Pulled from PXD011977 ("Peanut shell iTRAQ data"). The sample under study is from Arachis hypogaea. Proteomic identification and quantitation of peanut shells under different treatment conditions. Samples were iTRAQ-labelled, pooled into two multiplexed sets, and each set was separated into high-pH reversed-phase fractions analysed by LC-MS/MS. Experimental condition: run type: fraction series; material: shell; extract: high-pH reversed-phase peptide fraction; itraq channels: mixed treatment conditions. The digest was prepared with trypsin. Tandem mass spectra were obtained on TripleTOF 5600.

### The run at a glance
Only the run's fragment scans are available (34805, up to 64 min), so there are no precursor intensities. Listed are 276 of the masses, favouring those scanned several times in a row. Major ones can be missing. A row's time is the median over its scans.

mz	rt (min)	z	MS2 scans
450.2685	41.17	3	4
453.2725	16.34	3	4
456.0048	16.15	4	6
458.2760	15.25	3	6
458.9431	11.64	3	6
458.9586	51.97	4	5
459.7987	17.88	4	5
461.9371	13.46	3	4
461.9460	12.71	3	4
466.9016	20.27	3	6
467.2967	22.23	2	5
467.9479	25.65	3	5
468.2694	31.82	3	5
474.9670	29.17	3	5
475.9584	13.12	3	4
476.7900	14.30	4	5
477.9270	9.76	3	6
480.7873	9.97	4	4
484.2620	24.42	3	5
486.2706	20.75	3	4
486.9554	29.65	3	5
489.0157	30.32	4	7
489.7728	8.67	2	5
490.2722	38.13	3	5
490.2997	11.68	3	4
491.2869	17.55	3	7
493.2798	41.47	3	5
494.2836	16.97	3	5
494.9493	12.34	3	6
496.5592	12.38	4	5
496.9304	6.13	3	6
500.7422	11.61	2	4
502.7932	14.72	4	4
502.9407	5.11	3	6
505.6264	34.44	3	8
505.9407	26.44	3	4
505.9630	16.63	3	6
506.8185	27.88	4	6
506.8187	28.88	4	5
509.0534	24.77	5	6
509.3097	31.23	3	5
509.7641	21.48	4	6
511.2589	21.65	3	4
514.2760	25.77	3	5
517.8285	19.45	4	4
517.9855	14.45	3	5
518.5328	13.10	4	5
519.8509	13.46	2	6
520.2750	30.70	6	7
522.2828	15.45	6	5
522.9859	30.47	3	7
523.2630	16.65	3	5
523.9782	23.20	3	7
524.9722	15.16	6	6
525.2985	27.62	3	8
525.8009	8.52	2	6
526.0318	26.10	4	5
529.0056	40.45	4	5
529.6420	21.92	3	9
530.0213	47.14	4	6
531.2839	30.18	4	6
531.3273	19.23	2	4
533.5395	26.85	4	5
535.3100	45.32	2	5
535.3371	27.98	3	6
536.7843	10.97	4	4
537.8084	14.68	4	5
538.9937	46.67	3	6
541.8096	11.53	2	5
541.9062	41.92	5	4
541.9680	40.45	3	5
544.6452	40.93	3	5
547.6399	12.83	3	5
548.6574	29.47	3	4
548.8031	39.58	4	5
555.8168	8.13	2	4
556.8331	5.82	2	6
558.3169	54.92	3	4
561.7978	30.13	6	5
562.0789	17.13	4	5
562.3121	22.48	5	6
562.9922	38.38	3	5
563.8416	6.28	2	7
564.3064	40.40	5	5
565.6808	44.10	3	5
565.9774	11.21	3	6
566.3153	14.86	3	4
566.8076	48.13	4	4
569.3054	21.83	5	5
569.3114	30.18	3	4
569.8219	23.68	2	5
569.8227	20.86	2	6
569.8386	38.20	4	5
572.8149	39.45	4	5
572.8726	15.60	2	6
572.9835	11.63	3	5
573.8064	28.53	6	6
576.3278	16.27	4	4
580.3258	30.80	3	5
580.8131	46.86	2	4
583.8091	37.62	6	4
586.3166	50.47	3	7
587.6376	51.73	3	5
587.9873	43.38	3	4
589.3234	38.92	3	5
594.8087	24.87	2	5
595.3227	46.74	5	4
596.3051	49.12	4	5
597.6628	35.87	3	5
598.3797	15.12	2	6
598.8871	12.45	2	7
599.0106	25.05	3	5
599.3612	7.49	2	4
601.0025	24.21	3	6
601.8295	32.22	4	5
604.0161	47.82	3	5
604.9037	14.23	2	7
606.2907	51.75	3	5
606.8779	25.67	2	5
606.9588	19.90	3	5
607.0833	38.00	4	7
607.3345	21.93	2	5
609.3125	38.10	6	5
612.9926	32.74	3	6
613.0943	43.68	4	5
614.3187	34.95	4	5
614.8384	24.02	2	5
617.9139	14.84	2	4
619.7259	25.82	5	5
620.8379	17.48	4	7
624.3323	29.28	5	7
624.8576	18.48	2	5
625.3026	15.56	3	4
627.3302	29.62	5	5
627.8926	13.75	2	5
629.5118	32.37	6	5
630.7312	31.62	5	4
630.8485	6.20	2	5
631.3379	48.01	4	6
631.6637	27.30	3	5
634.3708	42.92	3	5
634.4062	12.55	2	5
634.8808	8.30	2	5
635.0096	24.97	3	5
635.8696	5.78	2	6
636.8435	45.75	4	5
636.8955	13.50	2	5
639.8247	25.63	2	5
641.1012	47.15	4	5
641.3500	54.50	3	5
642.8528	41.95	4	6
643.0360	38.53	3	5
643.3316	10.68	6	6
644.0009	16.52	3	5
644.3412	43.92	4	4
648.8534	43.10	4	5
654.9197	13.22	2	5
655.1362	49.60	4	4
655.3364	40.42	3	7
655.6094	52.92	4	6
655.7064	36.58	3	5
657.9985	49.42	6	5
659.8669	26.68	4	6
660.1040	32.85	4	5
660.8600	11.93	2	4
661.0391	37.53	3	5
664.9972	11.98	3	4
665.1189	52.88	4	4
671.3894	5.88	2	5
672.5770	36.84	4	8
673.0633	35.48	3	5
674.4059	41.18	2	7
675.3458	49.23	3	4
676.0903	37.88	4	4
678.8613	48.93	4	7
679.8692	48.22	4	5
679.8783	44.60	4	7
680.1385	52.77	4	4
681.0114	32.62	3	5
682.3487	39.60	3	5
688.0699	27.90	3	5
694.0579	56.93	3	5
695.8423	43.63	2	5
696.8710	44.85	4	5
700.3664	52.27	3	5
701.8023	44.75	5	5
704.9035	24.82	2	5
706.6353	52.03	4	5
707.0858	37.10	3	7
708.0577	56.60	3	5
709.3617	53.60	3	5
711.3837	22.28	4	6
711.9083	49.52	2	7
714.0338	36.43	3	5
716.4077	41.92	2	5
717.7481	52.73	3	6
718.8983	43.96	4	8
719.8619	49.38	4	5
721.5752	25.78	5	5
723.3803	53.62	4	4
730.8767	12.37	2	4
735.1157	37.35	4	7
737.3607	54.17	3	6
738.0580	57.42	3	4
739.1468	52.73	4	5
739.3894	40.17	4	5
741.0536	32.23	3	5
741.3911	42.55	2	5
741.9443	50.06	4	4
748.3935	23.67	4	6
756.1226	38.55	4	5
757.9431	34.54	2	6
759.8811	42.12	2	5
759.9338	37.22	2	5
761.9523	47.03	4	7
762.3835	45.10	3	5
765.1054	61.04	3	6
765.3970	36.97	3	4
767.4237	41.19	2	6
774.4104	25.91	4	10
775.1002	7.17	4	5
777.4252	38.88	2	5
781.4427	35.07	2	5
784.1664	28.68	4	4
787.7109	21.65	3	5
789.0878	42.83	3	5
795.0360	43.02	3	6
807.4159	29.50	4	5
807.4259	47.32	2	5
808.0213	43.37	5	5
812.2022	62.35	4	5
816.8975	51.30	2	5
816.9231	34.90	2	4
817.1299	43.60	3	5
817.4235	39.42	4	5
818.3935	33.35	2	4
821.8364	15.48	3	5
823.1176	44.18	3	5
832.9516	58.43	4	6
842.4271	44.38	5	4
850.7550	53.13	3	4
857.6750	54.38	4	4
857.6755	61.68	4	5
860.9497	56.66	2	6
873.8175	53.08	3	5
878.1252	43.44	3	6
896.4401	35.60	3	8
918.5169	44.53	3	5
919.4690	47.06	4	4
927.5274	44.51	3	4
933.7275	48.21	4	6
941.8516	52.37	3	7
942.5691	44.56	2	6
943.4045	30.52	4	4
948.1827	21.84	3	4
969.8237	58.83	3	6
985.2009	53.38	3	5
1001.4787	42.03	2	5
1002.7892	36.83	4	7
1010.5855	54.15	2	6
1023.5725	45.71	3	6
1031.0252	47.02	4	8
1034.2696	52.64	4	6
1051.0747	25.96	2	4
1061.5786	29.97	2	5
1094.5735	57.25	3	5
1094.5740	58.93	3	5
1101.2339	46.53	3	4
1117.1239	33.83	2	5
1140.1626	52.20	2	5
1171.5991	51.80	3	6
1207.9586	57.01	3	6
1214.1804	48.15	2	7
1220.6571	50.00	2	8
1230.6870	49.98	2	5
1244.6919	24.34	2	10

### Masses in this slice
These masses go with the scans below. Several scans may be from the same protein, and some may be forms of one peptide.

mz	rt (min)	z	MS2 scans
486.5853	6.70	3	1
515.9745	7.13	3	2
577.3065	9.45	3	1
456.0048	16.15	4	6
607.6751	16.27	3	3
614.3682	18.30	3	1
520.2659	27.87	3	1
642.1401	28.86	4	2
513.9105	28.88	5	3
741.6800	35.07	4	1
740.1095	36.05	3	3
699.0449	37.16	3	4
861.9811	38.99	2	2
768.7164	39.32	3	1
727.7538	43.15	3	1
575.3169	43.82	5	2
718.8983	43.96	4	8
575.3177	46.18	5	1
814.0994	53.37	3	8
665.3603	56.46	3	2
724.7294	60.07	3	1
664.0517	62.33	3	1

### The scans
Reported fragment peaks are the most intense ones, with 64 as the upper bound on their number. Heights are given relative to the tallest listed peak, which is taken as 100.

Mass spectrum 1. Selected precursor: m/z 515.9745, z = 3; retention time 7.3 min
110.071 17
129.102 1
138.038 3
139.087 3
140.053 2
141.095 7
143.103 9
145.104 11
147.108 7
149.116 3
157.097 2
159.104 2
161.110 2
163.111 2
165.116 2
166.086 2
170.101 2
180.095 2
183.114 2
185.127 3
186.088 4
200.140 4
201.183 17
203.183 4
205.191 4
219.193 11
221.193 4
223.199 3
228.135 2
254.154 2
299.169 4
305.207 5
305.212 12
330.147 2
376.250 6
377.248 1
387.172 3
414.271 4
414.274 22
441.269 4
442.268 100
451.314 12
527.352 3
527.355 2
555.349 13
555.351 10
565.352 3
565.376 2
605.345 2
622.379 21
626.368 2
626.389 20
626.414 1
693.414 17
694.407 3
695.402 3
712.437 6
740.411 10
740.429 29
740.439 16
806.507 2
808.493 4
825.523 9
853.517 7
Candidate: [iTRAQ8plex]-HIANIAGNK[iTRAQ8plex] - tentative; else [iTRAQ8plex]-HIANLAGNK[iTRAQ8plex] - tentative
The I/L forms fit the peaks equally well.
Protein: phosphopyruvate hydratase (Ahy_B06g082926, A0A444YP26)
Fragment matches (best match): 451.314 [y1 +K[iTRAQ8plex]], 565.352 [y2 +N], 622.379 [y3 +G], 693.414 [y4 +A], 806.507 [y5 +I], 442.268 [b1 +[iTRAQ8plex]-H], 555.351 [b2 +I], 626.389 [b3 +A], 740.439 [b4 +N], 853.517 [b5 +I], 605.345 [y3-17], 414.274 [a1], 527.355 [a2], 712.437 [a4], 825.523 [a5], 185.127 [internal IA], 186.088 [internal AN], 200.140 [internal NI-28], 228.135 [internal NI], 299.169 [internal IAN], 110.071 [H immonium], 305.212 [intact tag]

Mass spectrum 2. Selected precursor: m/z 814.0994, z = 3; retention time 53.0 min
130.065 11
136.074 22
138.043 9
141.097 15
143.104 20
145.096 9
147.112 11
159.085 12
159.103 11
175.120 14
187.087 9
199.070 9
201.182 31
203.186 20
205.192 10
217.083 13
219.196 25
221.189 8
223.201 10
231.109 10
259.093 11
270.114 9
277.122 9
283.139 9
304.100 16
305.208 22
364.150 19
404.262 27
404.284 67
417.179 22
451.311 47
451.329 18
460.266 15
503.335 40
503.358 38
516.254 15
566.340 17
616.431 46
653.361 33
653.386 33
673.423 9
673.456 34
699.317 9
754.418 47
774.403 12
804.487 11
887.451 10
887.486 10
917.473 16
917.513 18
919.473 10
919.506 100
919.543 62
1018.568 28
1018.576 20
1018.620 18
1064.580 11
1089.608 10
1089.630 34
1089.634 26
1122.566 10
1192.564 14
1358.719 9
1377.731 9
Candidate: [iTRAQ8plex]-VVIGMDVAASEFYTSDK[iTRAQ8plex] - firm
Protein: phosphopyruvate hydratase (Ahy_B06g082926, A0A444YP26)
Fragment matches: 451.311 [y1 +K[iTRAQ8plex]], 566.340 [y2 +D], 653.386 [y3 +S], 754.418 [y4 +T], 917.473 [y5 +Y], 404.284 [b1 +[iTRAQ8plex]-V], 503.358 [b2 +V], 616.431 [b3 +I], 673.456 [b4 +G], 804.487 [b5 +M], 919.506 [b6 +D], 1018.576 [b7 +V], 1089.630 [b8 +A], 1358.719 [b11-18], 417.179 [internal IGMD], 136.074 [Y immonium], 305.208 [intact tag]

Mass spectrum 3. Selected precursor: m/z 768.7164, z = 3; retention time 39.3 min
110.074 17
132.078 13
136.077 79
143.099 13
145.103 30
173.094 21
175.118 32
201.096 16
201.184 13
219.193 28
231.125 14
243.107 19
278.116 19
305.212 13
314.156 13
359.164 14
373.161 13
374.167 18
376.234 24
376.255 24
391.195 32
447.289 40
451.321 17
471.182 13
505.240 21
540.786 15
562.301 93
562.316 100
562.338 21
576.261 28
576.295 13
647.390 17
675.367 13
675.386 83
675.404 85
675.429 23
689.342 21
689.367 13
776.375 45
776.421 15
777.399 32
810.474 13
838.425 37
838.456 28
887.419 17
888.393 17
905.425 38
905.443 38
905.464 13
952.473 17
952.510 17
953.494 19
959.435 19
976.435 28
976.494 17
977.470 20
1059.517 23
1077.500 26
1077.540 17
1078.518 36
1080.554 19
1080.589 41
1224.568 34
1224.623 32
Candidate: [iTRAQ8plex]-AADIYNQFTAESLANSER - firm
Protein: a variant or close relative of phosphoglucomutase (alpha-D-glucose-1,6-bisphosphate-dependent) (DS421_19g665750, A0A6B9VCP0)
Fragment matches: 175.118 [y1 +R], 391.195 [y3 +SE], 505.240 [y4 +N], 689.367 [y6 +LA], 776.375 [y7 +S], 905.425 [y8 +E], 1077.500 [y10 +TA], 1224.568 [y11 +F], 376.255 [b1 +[iTRAQ8plex]-A], 447.289 [b2 +A], 562.316 [b3 +D], 675.404 [b4 +I], 838.456 [b5 +Y], 952.510 [b6 +N], 1080.554 [b7 +Q], 374.167 [y3-17], 887.419 [y8-18], 888.393 [y8-17], 959.435 [y9-17], 1059.517 [y10-18], 810.474 [a5], 173.094 [internal TA], 278.116 [internal YN], 136.077 [Y immonium], 305.212 [intact tag]

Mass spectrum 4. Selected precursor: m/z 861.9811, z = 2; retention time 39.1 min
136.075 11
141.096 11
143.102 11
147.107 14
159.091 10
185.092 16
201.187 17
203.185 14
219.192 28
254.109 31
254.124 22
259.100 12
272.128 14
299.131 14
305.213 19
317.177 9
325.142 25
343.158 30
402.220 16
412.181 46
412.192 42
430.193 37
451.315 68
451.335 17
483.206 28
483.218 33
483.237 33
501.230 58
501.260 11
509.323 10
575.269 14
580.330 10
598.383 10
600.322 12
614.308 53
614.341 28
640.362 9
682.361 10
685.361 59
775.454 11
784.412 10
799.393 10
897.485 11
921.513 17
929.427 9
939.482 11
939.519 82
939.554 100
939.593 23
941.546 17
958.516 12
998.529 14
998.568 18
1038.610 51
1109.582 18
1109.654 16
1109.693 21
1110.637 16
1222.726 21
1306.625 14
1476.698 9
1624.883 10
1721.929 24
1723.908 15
Candidate: [Acetyl]-AASASAIAVPYLDK[iTRAQ8plex] - firm
Protein: phosphoglucomutase (alpha-D-glucose-1,6-bisphosphate-dependent) (DS421_19g665750, A0A6B9VCP0)
Fragment matches: 451.315 [y1 +K[iTRAQ8plex]], 939.554 [y5], 1038.610 [y6 +V], 1109.654 [y7 +A], 1222.726 [y8 +I], 185.092 [b2 +[Acetyl]-AA], 272.128 [b3 +S], 343.158 [b4 +A], 430.193 [b5 +S], 501.230 [b6 +A], 614.308 [b7 +I], 685.361 [b8 +A], 784.412 [b9 +V], 254.109 [b3-18], 412.181 [b5-18], 483.218 [b6-18], 136.075 [Y immonium], 305.213 [intact tag]

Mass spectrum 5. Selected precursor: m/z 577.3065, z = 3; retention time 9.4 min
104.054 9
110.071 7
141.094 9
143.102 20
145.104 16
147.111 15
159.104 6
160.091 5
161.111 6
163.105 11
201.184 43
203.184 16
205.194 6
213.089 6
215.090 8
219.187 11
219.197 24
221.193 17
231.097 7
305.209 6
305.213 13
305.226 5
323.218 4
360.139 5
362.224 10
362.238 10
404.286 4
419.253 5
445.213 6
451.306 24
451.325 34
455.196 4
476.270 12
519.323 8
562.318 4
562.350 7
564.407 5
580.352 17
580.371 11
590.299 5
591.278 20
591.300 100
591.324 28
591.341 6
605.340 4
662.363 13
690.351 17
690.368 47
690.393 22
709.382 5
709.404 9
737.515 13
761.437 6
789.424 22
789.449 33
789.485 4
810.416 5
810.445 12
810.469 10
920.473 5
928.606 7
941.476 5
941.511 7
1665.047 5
Candidate: [iTRAQ8plex]-GGGDVVMTEEK[iTRAQ8plex] - firm
Protein: ubiquitinyl hydrolase 1 (Ahy_A05g021852, A0A444YX62)
Fragment matches: 451.325 [y1 +K[iTRAQ8plex]], 580.352 [y2 +E], 709.404 [y3 +E], 810.445 [y4 +T], 941.476 [y5 +M], 362.238 [b1 +[iTRAQ8plex]-G], 419.253 [b2 +G], 476.270 [b3 +G], 591.300 [b4 +D], 690.368 [b5 +V], 789.449 [b6 +V], 920.473 [b7 +M], 562.350 [y2-18], 761.437 [a6], 360.139 [internal TEE], 104.054 [M immonium], 305.209 [intact tag]

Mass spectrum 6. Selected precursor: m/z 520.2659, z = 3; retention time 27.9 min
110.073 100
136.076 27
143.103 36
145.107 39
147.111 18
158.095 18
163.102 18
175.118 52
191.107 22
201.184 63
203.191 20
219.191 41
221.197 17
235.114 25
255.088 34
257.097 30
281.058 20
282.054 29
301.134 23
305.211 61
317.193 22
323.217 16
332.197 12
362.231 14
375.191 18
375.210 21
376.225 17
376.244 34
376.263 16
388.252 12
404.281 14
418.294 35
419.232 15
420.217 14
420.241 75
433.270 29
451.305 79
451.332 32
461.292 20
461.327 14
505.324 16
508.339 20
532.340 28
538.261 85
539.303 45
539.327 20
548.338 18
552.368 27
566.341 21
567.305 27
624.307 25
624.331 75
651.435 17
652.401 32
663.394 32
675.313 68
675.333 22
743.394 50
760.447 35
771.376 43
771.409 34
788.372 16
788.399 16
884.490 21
Candidate: [iTRAQ8plex]-DFGFIHYAER - firm
Protein: RRM domain-containing protein (Ahy_A06g027727, A0A445CPK1)
Fragment matches: 175.118 [y1 +R], 375.191 [y3 +AE], 538.261 [y4 +Y], 675.313 [y5 +H], 788.399 [y6 +I], 420.241 [b1 +[iTRAQ8plex]-D], 567.305 [b2 +F], 624.331 [b3 +G], 771.409 [b4 +F], 884.490 [b5 +I], 158.095 [y1-17], 771.376 [y6-17], 539.303 [a2], 110.073 [H immonium], 136.076 [Y immonium], 305.211 [intact tag]

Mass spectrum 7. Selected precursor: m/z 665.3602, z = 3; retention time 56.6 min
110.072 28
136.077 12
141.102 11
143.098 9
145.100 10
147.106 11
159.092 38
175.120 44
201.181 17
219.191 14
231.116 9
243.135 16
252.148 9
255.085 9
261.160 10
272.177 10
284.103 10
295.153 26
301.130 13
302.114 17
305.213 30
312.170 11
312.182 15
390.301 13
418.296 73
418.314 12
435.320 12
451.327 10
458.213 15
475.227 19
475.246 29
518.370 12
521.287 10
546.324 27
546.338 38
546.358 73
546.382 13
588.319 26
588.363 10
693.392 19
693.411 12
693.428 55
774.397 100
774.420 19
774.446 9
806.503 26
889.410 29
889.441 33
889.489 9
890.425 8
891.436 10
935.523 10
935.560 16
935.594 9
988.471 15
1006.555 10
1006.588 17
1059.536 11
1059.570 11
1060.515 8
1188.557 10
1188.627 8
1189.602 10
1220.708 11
Candidate: [iTRAQ8plex]-IYDYEAEK[iTRAQ8plex]QAR - fair
Protein: Nodulin-like domain-containing protein (Ahy_B06g084735, A0A444YSN9), if the peptide is right
Fragment matches: 175.120 [y1 +R], 806.503 [y4 +K[iTRAQ8plex]QA], 935.560 [y5 +E], 1006.588 [y6 +A], 418.296 [b1 +[iTRAQ8plex]-I], 1059.536 [b6], 1188.557 [b7 +E], 390.301 [a1], 136.077 [Y immonium], 305.213 [intact tag]

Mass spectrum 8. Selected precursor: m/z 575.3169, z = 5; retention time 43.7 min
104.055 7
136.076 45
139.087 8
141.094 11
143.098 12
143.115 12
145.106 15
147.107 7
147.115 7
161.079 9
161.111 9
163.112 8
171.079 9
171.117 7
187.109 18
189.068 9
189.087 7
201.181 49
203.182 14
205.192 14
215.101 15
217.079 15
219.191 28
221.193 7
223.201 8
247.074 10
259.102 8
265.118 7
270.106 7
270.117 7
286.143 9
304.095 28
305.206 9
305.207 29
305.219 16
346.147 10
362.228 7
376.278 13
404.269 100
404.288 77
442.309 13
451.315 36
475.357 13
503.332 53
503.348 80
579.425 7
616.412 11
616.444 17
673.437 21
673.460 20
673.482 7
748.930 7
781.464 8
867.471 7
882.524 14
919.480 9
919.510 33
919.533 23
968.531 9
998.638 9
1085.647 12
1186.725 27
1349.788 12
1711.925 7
Against scan 2, the neutral mass is about 432.27 Da heavier. Recurring here: that scan's b1, b2, b3, b4 and y1.
Candidate: [iTRAQ8plex]-VVIGMDVAASEFYTSDK[iTRAQ8plex]K[iTRAQ8plex] - firm
Protein: phosphopyruvate hydratase (Ahy_B06g082926, A0A444YP26)
Fragment matches: 451.315 [y1 +K[iTRAQ8plex]], 442.309 [y2(2+) +K[iTRAQ8plex]], 998.638 [y3 +D], 1186.725 [y5 +TS], 1349.788 [y6 +Y], 748.930 [y7(2+) +F], 404.288 [b1 +[iTRAQ8plex]-V], 503.348 [b2 +V], 616.444 [b3 +I], 673.460 [b4 +G], 919.533 [b6 +MD], 919.480 [y11-17(2+)], 968.531 [y12-18(2+)], 475.357 [a2], 304.095 [internal GMD], 104.055 [M immonium], 136.076 [Y immonium]

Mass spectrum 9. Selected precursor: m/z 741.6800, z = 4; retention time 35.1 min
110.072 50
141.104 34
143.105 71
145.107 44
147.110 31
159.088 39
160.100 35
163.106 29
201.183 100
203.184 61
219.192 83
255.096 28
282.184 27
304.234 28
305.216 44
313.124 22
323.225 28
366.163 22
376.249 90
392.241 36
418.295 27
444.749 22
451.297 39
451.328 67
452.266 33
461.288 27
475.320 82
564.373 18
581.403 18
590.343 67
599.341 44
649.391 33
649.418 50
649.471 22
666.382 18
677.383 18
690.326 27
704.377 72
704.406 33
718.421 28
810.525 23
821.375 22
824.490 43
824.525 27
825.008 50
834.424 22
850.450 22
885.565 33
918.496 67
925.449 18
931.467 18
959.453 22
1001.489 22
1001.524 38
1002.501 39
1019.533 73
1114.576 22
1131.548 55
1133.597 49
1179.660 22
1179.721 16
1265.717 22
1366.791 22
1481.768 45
Candidate: [iTRAQ8plex]-AVN[Deamidated]NVN[Deamidated]TIIAPALIGK[iTRAQ8plex]DPTK[iTRAQ8plex] - fair
Protein: phosphopyruvate hydratase (Ahy_B06g082926, A0A444YP26), if the peptide is right
Fragment matches: 649.418 [y3 +PTK[iTRAQ8plex]], 824.525 [y10(2+)], 376.249 [b1 +[iTRAQ8plex]-A], 475.320 [b2 +V], 590.343 [b3 +N[Deamidated]], 704.377 [b4 +N], 918.496 [b6 +VN[Deamidated]], 1019.533 [b7 +T], 1179.721 [y5-17], 1001.524 [b7-18], 1002.501 [b7-17], 282.184 [internal IAP]

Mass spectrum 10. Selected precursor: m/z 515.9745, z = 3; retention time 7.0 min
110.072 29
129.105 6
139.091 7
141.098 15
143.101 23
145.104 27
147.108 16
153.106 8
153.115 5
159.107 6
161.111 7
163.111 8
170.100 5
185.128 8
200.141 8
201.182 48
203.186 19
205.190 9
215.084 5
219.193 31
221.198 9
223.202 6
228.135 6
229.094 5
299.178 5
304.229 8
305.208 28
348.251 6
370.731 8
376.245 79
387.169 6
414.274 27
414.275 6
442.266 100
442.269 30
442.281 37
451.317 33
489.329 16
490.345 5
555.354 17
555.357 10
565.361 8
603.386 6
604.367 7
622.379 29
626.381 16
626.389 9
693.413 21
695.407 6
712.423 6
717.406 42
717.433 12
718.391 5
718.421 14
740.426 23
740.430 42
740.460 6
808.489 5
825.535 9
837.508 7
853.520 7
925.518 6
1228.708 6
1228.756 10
Candidate: [iTRAQ8plex]-HIANIAGNK[iTRAQ8plex] - tentative; else [iTRAQ8plex]-HIANLAGNK[iTRAQ8plex] - tentative
The I/L forms fit the peaks equally well.
Protein: phosphopyruvate hydratase (Ahy_B06g082926, A0A444YP26)
Fragment matches (best match): 451.317 [y1 +K[iTRAQ8plex]], 565.361 [y2 +N], 622.379 [y3 +G], 693.413 [y4 +A], 442.269 [b1 +[iTRAQ8plex]-H], 555.357 [b2 +I], 626.389 [b3 +A], 740.430 [b4 +N], 853.520 [b5 +I], 604.367 [y3-18], 414.275 [a1], 110.072 [H immonium]

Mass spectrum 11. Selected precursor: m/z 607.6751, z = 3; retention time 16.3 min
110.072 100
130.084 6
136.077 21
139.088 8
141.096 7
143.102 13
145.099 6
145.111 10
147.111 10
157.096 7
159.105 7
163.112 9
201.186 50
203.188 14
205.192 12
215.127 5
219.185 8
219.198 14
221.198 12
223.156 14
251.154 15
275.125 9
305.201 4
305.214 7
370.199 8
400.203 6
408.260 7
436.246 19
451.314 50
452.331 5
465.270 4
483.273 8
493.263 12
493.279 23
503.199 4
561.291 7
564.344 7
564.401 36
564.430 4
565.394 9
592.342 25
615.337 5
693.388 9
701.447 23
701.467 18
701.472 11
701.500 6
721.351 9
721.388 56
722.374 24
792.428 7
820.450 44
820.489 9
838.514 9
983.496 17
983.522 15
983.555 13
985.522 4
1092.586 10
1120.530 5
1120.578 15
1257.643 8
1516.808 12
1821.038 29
Candidate: [iTRAQ8plex]-MGVEVYHHLK[iTRAQ8plex] - firm
Protein: phosphopyruvate hydratase (Ahy_B06g082926, A0A444YP26)
Fragment matches: 451.314 [y1 +K[iTRAQ8plex]], 564.401 [y2 +L], 701.467 [y3 +H], 838.514 [y4 +H], 693.388 [y9(2+)], 436.246 [b1 +[iTRAQ8plex]-M], 493.279 [b2 +G], 592.342 [b3 +V], 721.388 [b4 +E], 820.450 [b5 +V], 983.522 [b6 +Y], 1120.578 [b7 +H], 1257.643 [b8 +H], 408.260 [a1], 564.344 [a3], 1092.586 [a7], 1821.038 [precursor], 157.096 [internal GV], 275.125 [internal HH], 110.072 [H immonium], 136.077 [Y immonium], 305.214 [intact tag]

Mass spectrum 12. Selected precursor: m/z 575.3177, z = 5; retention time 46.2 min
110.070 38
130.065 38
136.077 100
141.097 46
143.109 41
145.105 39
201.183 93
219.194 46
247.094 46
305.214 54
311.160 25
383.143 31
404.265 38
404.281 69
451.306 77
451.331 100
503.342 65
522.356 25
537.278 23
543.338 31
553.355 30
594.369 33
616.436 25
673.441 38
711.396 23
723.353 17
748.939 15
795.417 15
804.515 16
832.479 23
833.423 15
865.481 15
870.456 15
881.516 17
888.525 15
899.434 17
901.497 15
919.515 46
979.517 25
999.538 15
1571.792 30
The same precursor as scan 8, but 3 min later. The peaks in common include that scan's b1, b2, b3, b6 and y7(2+).
Candidate: [iTRAQ8plex]-VVIGMDVAASEFYTSDK[iTRAQ8plex]K[iTRAQ8plex] - good
Protein: phosphopyruvate hydratase (Ahy_B06g082926, A0A444YP26)
Fragment matches: 543.338 [y4(2+)], 748.939 [y7(2+) +FYT], 404.281 [b1 +[iTRAQ8plex]-V], 503.342 [b2 +V], 616.436 [b3 +I], 919.515 [b6 +GMD], 901.497 [b6-18], 136.077 [Y immonium], 305.214 [intact tag]

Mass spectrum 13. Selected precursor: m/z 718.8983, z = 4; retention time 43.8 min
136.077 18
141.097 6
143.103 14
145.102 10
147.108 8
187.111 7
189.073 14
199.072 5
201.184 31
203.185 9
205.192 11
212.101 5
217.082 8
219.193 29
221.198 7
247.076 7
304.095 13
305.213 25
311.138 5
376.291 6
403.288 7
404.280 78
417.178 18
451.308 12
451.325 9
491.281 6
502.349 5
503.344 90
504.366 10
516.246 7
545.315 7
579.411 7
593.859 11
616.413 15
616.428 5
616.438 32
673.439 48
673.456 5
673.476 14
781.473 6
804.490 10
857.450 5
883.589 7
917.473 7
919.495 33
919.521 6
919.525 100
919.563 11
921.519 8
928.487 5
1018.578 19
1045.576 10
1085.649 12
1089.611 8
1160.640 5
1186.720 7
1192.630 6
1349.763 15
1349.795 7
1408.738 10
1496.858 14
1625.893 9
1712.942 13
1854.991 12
Same neutral mass as scan 12, at another charge, but 2 min earlier. Shared peaks include that scan's b1, b2, b3 and b6.
Candidate: [iTRAQ8plex]-VVIGMDVAASEFYTSDK[iTRAQ8plex]K[iTRAQ8plex] - firm
Protein: phosphopyruvate hydratase (Ahy_B06g082926, A0A444YP26)
Fragment matches: 451.325 [y1 +K[iTRAQ8plex]], 1186.720 [y5], 593.859 [y5(2+)], 1349.795 [y6 +Y], 1496.858 [y7 +F], 1625.893 [y8 +E], 1712.942 [y9 +S], 1854.991 [y11 +AA], 404.280 [b1 +[iTRAQ8plex]-V], 503.344 [b2 +V], 616.438 [b3 +I], 673.456 [b4 +G], 804.490 [b5 +M], 919.521 [b6 +D], 1018.578 [b7 +V], 1089.611 [b8 +A], 919.495 [y11-17(2+)], 376.291 [a1], 304.095 [internal GMD], 417.178 [internal IGMD], 136.077 [Y immonium], 305.213 [intact tag]

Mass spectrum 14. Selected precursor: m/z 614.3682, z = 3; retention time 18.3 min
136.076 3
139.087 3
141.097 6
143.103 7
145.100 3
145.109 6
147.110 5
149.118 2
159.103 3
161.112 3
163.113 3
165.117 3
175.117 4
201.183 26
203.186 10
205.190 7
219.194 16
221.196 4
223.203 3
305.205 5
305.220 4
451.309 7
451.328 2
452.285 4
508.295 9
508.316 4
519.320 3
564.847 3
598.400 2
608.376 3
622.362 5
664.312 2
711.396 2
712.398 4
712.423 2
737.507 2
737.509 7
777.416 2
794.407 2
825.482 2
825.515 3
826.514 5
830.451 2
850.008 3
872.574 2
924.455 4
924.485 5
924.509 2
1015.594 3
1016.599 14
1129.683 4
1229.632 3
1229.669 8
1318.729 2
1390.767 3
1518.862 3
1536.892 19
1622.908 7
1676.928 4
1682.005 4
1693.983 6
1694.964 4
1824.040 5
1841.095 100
Candidate: [iTRAQ8plex]-K[iTRAQ8plex]YDLNFK[iTRAQ8plex] at M+1 - speculative
Protein: phosphopyruvate hydratase (Ahy_B06g082926, A0A444YP26), if the peptide is right
Fragment matches: 451.309 [y1 +K[iTRAQ8plex]], 712.423 [y3 +NF], 825.515 [y4 +L], 737.509 [b1 +[iTRAQ8plex]-K[iTRAQ8plex]], 1015.594 [b3 +YD], 508.295 [b3(2+)], 564.847 [b4(2+) +L], 872.574 [a2], 608.376 [precursor-17(3+)], 136.076 [Y immonium], 826.514 [y4 isotope], 1016.599 [b3 isotope]

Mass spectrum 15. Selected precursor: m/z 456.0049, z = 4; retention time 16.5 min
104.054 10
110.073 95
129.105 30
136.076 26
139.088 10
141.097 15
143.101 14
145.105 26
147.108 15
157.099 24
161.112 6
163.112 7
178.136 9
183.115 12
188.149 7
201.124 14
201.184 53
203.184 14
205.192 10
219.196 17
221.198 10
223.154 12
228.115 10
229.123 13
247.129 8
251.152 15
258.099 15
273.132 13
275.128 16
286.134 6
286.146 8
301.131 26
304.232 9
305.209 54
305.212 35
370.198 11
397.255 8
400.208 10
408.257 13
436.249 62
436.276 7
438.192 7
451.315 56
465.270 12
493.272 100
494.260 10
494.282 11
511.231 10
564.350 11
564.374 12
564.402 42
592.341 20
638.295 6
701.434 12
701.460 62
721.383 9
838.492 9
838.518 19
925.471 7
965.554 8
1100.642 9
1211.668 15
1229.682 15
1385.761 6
The same neutral mass as scan 11, at another charge and at about the same time. The peaks in common include that scan's b1, b2, b3, b4, y1, y2, y3 and y4.
Candidate: [iTRAQ8plex]-MGVEVYHHLK[iTRAQ8plex] - firm
Protein: phosphopyruvate hydratase (Ahy_B06g082926, A0A444YP26)
Fragment matches: 451.315 [y1 +K[iTRAQ8plex]], 564.402 [y2 +L], 701.460 [y3 +H], 838.518 [y4 +H], 1100.642 [y6 +VY], 1229.682 [y7 +E], 1385.761 [y9 +GV], 436.249 [b1 +[iTRAQ8plex]-M], 493.272 [b2 +G], 592.341 [b3 +V], 721.383 [b4 +E], 1211.668 [y7-18], 408.257 [a1], 465.270 [a2], 564.350 [a3], 104.054 [M immonium], 110.073 [H immonium], 136.076 [Y immonium], 305.212 [intact tag]

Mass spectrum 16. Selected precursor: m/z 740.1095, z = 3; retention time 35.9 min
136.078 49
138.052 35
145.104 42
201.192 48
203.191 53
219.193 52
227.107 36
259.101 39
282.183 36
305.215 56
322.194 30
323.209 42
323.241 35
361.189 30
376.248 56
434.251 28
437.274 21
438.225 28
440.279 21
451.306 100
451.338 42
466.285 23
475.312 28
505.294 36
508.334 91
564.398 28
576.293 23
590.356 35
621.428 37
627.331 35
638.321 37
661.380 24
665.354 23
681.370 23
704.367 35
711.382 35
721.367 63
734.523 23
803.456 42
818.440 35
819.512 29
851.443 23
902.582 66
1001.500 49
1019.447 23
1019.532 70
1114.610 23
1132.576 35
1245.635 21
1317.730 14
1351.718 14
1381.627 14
Candidate: [iTRAQ8plex]-AVNN[Deamidated]VN[Deamidated]TIIAPALIGK[iTRAQ8plex] - tentative; else [iTRAQ8plex]-AVN[Deamidated]NVN[Deamidated]TIIAPALIGK[iTRAQ8plex] - tentative
Same sequence; the site is what is uncertain.
Protein: phosphopyruvate hydratase (Ahy_B06g082926, A0A444YP26)
Fragment matches (best match): 508.334 [y2 +GK[iTRAQ8plex]], 621.428 [y3 +I], 902.582 [y6 +PAL], 376.248 [b1 +[iTRAQ8plex]-A], 475.312 [b2 +V], 803.456 [b5 +NN[Deamidated]V], 1019.532 [b7 +N[Deamidated]T], 1114.610 [b8-18]

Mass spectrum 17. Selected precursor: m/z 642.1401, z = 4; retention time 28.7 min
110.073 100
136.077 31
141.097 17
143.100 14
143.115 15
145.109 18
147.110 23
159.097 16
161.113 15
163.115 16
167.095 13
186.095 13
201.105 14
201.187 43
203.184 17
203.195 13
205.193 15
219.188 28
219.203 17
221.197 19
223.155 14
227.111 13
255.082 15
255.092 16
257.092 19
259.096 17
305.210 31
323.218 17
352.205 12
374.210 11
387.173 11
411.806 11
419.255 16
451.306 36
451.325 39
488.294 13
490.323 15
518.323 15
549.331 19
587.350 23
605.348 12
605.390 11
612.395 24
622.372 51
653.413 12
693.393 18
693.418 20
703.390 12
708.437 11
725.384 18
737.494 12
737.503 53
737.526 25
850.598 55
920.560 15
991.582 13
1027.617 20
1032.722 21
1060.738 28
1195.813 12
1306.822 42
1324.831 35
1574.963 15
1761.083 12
Candidate: [iTRAQ8plex]-K[iTRAQ8plex]IPLYTHIANLAGNK[iTRAQ8plex] - firm
Protein: a variant or close relative of phosphopyruvate hydratase (Ahy_B06g082926, A0A444YP26)
Fragment matches: 451.325 [y1 +K[iTRAQ8plex]], 622.372 [y3 +GN], 693.418 [y4 +A], 920.560 [y6 +NL], 991.582 [y7 +A], 737.503 [b1 +[iTRAQ8plex]-K[iTRAQ8plex]], 850.598 [b2 +I], 1060.738 [b4 +PL], 612.395 [b5(2+) +Y], 1324.831 [b6 +T], 1574.963 [b8 +HI], 587.350 [b10(3+) +AN], 605.348 [y3-17], 1306.822 [b6-18], 110.073 [H immonium], 136.077 [Y immonium], 305.210 [intact tag]

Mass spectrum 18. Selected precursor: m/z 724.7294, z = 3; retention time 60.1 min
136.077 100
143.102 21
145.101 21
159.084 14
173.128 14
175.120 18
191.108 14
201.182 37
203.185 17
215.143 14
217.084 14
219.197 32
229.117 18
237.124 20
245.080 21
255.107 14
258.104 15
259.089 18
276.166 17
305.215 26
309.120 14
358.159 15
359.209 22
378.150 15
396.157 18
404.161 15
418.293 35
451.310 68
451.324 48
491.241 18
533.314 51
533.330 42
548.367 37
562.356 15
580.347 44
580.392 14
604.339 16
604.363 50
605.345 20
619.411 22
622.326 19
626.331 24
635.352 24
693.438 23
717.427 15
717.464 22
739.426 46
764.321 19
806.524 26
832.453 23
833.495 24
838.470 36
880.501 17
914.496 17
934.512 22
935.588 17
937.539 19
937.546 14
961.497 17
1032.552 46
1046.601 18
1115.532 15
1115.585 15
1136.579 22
Candidate: [iTRAQ8plex]-SFSLVVVSDALDYLSPR - tentative
Protein: Uncharacterized protein (Ahy_B06g085880, A0A444YW22), if the peptide is right
Fragment matches: 175.120 [y1 +R], 359.209 [y3 +SP], 635.352 [y5 +YL], 934.512 [y8 +ALD], 1136.579 [y10 +SD], 739.426 [b4], 136.077 [Y immonium], 305.215 [intact tag]

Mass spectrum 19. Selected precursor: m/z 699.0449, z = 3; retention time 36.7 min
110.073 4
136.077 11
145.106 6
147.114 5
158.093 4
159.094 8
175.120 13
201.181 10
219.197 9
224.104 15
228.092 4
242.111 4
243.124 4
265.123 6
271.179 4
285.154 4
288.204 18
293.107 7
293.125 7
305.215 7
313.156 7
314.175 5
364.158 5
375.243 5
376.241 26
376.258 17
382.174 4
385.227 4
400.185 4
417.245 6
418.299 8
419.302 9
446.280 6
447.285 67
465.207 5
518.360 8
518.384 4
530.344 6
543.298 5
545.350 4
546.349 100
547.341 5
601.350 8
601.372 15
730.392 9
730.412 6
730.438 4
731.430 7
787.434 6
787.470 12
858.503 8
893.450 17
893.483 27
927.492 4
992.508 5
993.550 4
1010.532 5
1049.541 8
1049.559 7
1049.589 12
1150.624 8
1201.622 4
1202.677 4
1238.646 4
Candidate: [iTRAQ8plex]-AAVPSGASTGVYEALELR - firm
Protein: a variant or close relative of phosphopyruvate hydratase (Ahy_B06g082926, A0A444YP26)
Fragment matches: 175.120 [y1 +R], 288.204 [y2 +L], 417.245 [y3 +E], 601.372 [y5 +AL], 730.412 [y6 +E], 893.483 [y7 +Y], 1049.559 [y9 +GV], 1150.624 [y10 +T], 447.285 [b2 +[iTRAQ8plex]-AA], 546.349 [b3 +V], 730.438 [b5 +PS], 787.470 [b6 +G], 858.503 [b7 +A], 1202.677 [b11], 158.093 [y1-17], 271.179 [y2-17], 518.360 [a3], 314.175 [internal EAL], 400.185 [internal PSGAS], 136.077 [Y immonium], 305.215 [intact tag]

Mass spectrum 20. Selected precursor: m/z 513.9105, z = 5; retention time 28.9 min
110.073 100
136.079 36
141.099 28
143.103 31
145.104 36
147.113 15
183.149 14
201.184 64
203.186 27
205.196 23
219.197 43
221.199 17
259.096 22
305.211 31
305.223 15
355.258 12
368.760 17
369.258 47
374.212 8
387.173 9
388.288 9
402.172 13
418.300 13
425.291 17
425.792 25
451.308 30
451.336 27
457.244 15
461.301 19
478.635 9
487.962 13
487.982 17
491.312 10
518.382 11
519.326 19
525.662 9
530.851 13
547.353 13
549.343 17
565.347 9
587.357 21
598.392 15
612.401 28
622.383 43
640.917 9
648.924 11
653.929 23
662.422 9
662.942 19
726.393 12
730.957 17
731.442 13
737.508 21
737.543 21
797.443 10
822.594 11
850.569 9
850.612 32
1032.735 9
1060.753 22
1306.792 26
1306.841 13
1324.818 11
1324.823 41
Same neutral mass as scan 17, at another charge and at about the same time. The peaks in common include that scan's b1, b2, b4, b5(2+), b6, b10(3+) and y3.
Candidate: [iTRAQ8plex]-K[iTRAQ8plex]IPLYTHIANLAGNK[iTRAQ8plex] - firm
Protein: a variant or close relative of phosphopyruvate hydratase (Ahy_B06g082926, A0A444YP26)
Fragment matches: 451.308 [y1 +K[iTRAQ8plex]], 565.347 [y2 +N], 622.383 [y3 +G], 737.508 [b1 +[iTRAQ8plex]-K[iTRAQ8plex]], 369.258 [b1(2+)], 850.612 [b2 +I], 425.792 [b2(2+)], 1060.753 [b4 +PL], 612.401 [b5(2+) +Y], 1324.823 [b6 +T], 731.442 [b7(2+) +H], 487.982 [b7(3+)], 525.662 [b8(3+) +I], 549.343 [b9(3+) +A], 587.357 [b10(3+) +N], 1306.841 [b6-18], 653.929 [b6-18(2+)], 822.594 [a2], 1032.735 [a4], 402.172 [internal YTH], 110.073 [H immonium], 305.211 [intact tag]

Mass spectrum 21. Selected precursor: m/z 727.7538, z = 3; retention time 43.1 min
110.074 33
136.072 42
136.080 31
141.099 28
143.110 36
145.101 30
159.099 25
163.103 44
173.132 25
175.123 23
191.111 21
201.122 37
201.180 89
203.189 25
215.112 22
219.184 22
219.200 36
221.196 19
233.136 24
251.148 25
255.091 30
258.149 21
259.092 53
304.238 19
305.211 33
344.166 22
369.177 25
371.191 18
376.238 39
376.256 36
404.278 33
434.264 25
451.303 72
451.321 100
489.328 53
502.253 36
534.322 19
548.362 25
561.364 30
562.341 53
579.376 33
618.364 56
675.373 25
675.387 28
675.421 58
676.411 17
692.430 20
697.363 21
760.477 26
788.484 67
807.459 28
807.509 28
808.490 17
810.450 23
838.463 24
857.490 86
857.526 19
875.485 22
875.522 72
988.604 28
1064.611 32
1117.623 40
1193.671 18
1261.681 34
Candidate: [iTRAQ8plex]-ALEGLSIESGLDLQK[iTRAQ8plex] - firm
Protein: ubiquitinyl hydrolase 1 (Ahy_A05g021852, A0A444YX62)
Fragment matches: 451.321 [y1 +K[iTRAQ8plex]], 579.376 [y2 +Q], 1064.611 [y7], 1193.671 [y8 +E], 376.256 [b1 +[iTRAQ8plex]-A], 489.328 [b2 +L], 675.387 [b4 +EG], 788.484 [b5 +L], 875.522 [b6 +S], 988.604 [b7 +I], 1117.623 [b8 +E], 1261.681 [b10 +SG], 561.364 [y2-18], 562.341 [y2-17], 675.421 [y3-17], 838.463 [y13-17(2+)], 857.490 [b6-18], 305.211 [intact tag]

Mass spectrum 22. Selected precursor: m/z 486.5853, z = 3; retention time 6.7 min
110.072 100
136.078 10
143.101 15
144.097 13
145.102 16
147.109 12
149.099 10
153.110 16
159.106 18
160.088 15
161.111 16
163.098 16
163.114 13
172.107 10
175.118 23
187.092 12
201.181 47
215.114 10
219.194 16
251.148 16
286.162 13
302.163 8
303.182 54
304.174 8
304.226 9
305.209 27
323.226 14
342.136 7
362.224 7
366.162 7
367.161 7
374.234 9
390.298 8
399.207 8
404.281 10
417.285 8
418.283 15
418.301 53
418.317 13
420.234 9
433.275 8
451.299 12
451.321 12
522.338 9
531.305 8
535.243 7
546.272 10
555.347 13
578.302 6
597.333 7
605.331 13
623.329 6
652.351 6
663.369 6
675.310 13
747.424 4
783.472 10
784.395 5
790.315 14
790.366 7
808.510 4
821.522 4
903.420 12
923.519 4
Candidate: [iTRAQ8plex]-IHLDEQN[Deamidated]QR - good
Protein: Isomerase (Ahy_B06g079995, A0A444YGX7)
Fragment matches: 175.118 [y1 +R], 303.182 [y2 +Q], 546.272 [y4 +QN[Deamidated]], 675.310 [y5 +E], 903.420 [y7 +LD], 418.301 [b1 +[iTRAQ8plex]-I], 555.347 [b2 +H], 783.472 [b4 +LD], 578.302 [b7(2+) +EQN[Deamidated]], 390.298 [a1], 110.072 [H immonium]

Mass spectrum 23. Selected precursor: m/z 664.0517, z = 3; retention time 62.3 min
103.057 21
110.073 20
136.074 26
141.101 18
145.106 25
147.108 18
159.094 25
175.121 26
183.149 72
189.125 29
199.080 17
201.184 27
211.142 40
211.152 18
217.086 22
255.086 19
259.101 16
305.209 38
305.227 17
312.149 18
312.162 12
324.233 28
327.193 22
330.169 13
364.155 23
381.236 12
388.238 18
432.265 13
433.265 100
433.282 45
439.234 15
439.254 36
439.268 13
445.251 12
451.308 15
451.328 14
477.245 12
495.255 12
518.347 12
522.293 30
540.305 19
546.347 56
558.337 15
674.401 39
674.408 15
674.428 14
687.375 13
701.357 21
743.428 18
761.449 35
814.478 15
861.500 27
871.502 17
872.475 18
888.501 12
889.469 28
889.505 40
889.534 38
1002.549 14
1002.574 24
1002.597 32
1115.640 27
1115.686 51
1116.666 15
Candidate: [iTRAQ8plex]-QIQSQLLPILDTFIG - firm
Protein: Alpha-mannosidase (Ahy_B08g089041, A0A444XWI3)
Fragment matches: 189.125 [y2 +IG], 433.265 [b1 +[iTRAQ8plex]-Q], 546.347 [b2 +I], 674.408 [b3 +Q], 761.449 [b4 +S], 889.505 [b5 +Q], 1002.597 [b6 +L], 1115.686 [b7 +L], 743.428 [b4-18], 871.502 [b5-18], 872.475 [b5-17], 330.169 [internal LDT], 439.254 [internal PILD], 540.305 [internal PILDT], 687.375 [internal PILDTF]

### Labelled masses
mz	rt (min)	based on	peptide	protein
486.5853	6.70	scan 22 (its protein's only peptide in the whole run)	[iTRAQ8plex]-IHLDEQN[Deamidated]QR	Isomerase (A0A444YGX7) (rests on one peptide)
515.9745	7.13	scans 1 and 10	[iTRAQ8plex]-HIANIAGNK[iTRAQ8plex] (I or L uncertain)	phosphopyruvate hydratase (A0A444YP26)
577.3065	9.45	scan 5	[iTRAQ8plex]-GGGDVVMTEEK[iTRAQ8plex]	ubiquitinyl hydrolase 1 (A0A444YX62)
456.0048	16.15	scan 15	[iTRAQ8plex]-MGVEVYHHLK[iTRAQ8plex]	phosphopyruvate hydratase (A0A444YP26)
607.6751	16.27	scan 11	[iTRAQ8plex]-MGVEVYHHLK[iTRAQ8plex]	phosphopyruvate hydratase (A0A444YP26)
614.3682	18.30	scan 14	[iTRAQ8plex]-K[iTRAQ8plex]YDLNFK[iTRAQ8plex] at M+1 (only a guess)	phosphopyruvate hydratase (A0A444YP26), if the peptide is right
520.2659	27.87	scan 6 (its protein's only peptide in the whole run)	[iTRAQ8plex]-DFGFIHYAER	RRM domain-containing protein (A0A445CPK1) (rests on one peptide)
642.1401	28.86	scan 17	[iTRAQ8plex]-K[iTRAQ8plex]IPLYTHIANLAGNK[iTRAQ8plex]	a variant or close relative of phosphopyruvate hydratase (A0A444YP26)
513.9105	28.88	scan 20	[iTRAQ8plex]-K[iTRAQ8plex]IPLYTHIANLAGNK[iTRAQ8plex]	a variant or close relative of phosphopyruvate hydratase (A0A444YP26)
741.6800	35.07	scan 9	[iTRAQ8plex]-AVN[Deamidated]NVN[Deamidated]TIIAPALIGK[iTRAQ8plex]DPTK[iTRAQ8plex] (uncertain)	phosphopyruvate hydratase (A0A444YP26), if the peptide is right
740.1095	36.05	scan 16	[iTRAQ8plex]-AVNN[Deamidated]VN[Deamidated]TIIAPALIGK[iTRAQ8plex] (site uncertain)	phosphopyruvate hydratase (A0A444YP26)
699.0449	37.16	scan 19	[iTRAQ8plex]-AAVPSGASTGVYEALELR	a variant or close relative of phosphopyruvate hydratase (A0A444YP26)
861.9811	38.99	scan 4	[Acetyl]-AASASAIAVPYLDK[iTRAQ8plex]	phosphoglucomutase (alpha-D-glucose-1,6-bisphosphate-dependent) (A0A6B9VCP0)
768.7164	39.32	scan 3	[iTRAQ8plex]-AADIYNQFTAESLANSER	a variant or close relative of phosphoglucomutase (alpha-D-glucose-1,6-bisphosphate-dependent) (A0A6B9VCP0)
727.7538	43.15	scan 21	[iTRAQ8plex]-ALEGLSIESGLDLQK[iTRAQ8plex]	ubiquitinyl hydrolase 1 (A0A444YX62)
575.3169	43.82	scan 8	[iTRAQ8plex]-VVIGMDVAASEFYTSDK[iTRAQ8plex]K[iTRAQ8plex]	phosphopyruvate hydratase (A0A444YP26)
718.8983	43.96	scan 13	[iTRAQ8plex]-VVIGMDVAASEFYTSDK[iTRAQ8plex]K[iTRAQ8plex]	phosphopyruvate hydratase (A0A444YP26)
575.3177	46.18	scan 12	[iTRAQ8plex]-VVIGMDVAASEFYTSDK[iTRAQ8plex]K[iTRAQ8plex]	phosphopyruvate hydratase (A0A444YP26)
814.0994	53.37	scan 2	[iTRAQ8plex]-VVIGMDVAASEFYTSDK[iTRAQ8plex]	phosphopyruvate hydratase (A0A444YP26)
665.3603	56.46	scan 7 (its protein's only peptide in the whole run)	[iTRAQ8plex]-IYDYEAEK[iTRAQ8plex]QAR (uncertain)	Nodulin-like domain-containing protein (A0A444YSN9), if the peptide is right (rests on one peptide)
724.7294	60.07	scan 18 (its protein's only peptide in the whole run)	[iTRAQ8plex]-SFSLVVVSDALDYLSPR (uncertain)	Uncharacterized protein (A0A444YW22), if the peptide is right (rests on one peptide)
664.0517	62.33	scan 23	[iTRAQ8plex]-QIQSQLLPILDTFIG	Alpha-mannosidase (A0A444XWI3)

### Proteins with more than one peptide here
- Scans 1, 2, 8, 10, 11, 12, 13, 15, 16, 17, 19 and 20: 7 peptides of phosphopyruvate hydratase (Ahy_B06g082926, A0A444YP26) or of its close relatives. Scans 9 and 14 may belong here too.
- Scans 3 and 4: 2 peptides of phosphoglucomutase (alpha-D-glucose-1,6-bisphosphate-dependent) (DS421_19g665750, A0A6B9VCP0) or of its close relatives.
- Scans 5 and 21: 2 peptides of ubiquitinyl hydrolase 1 (Ahy_A05g021852, A0A444YX62). These scans cover residues 94-104 and 276-290 of its 631 residues.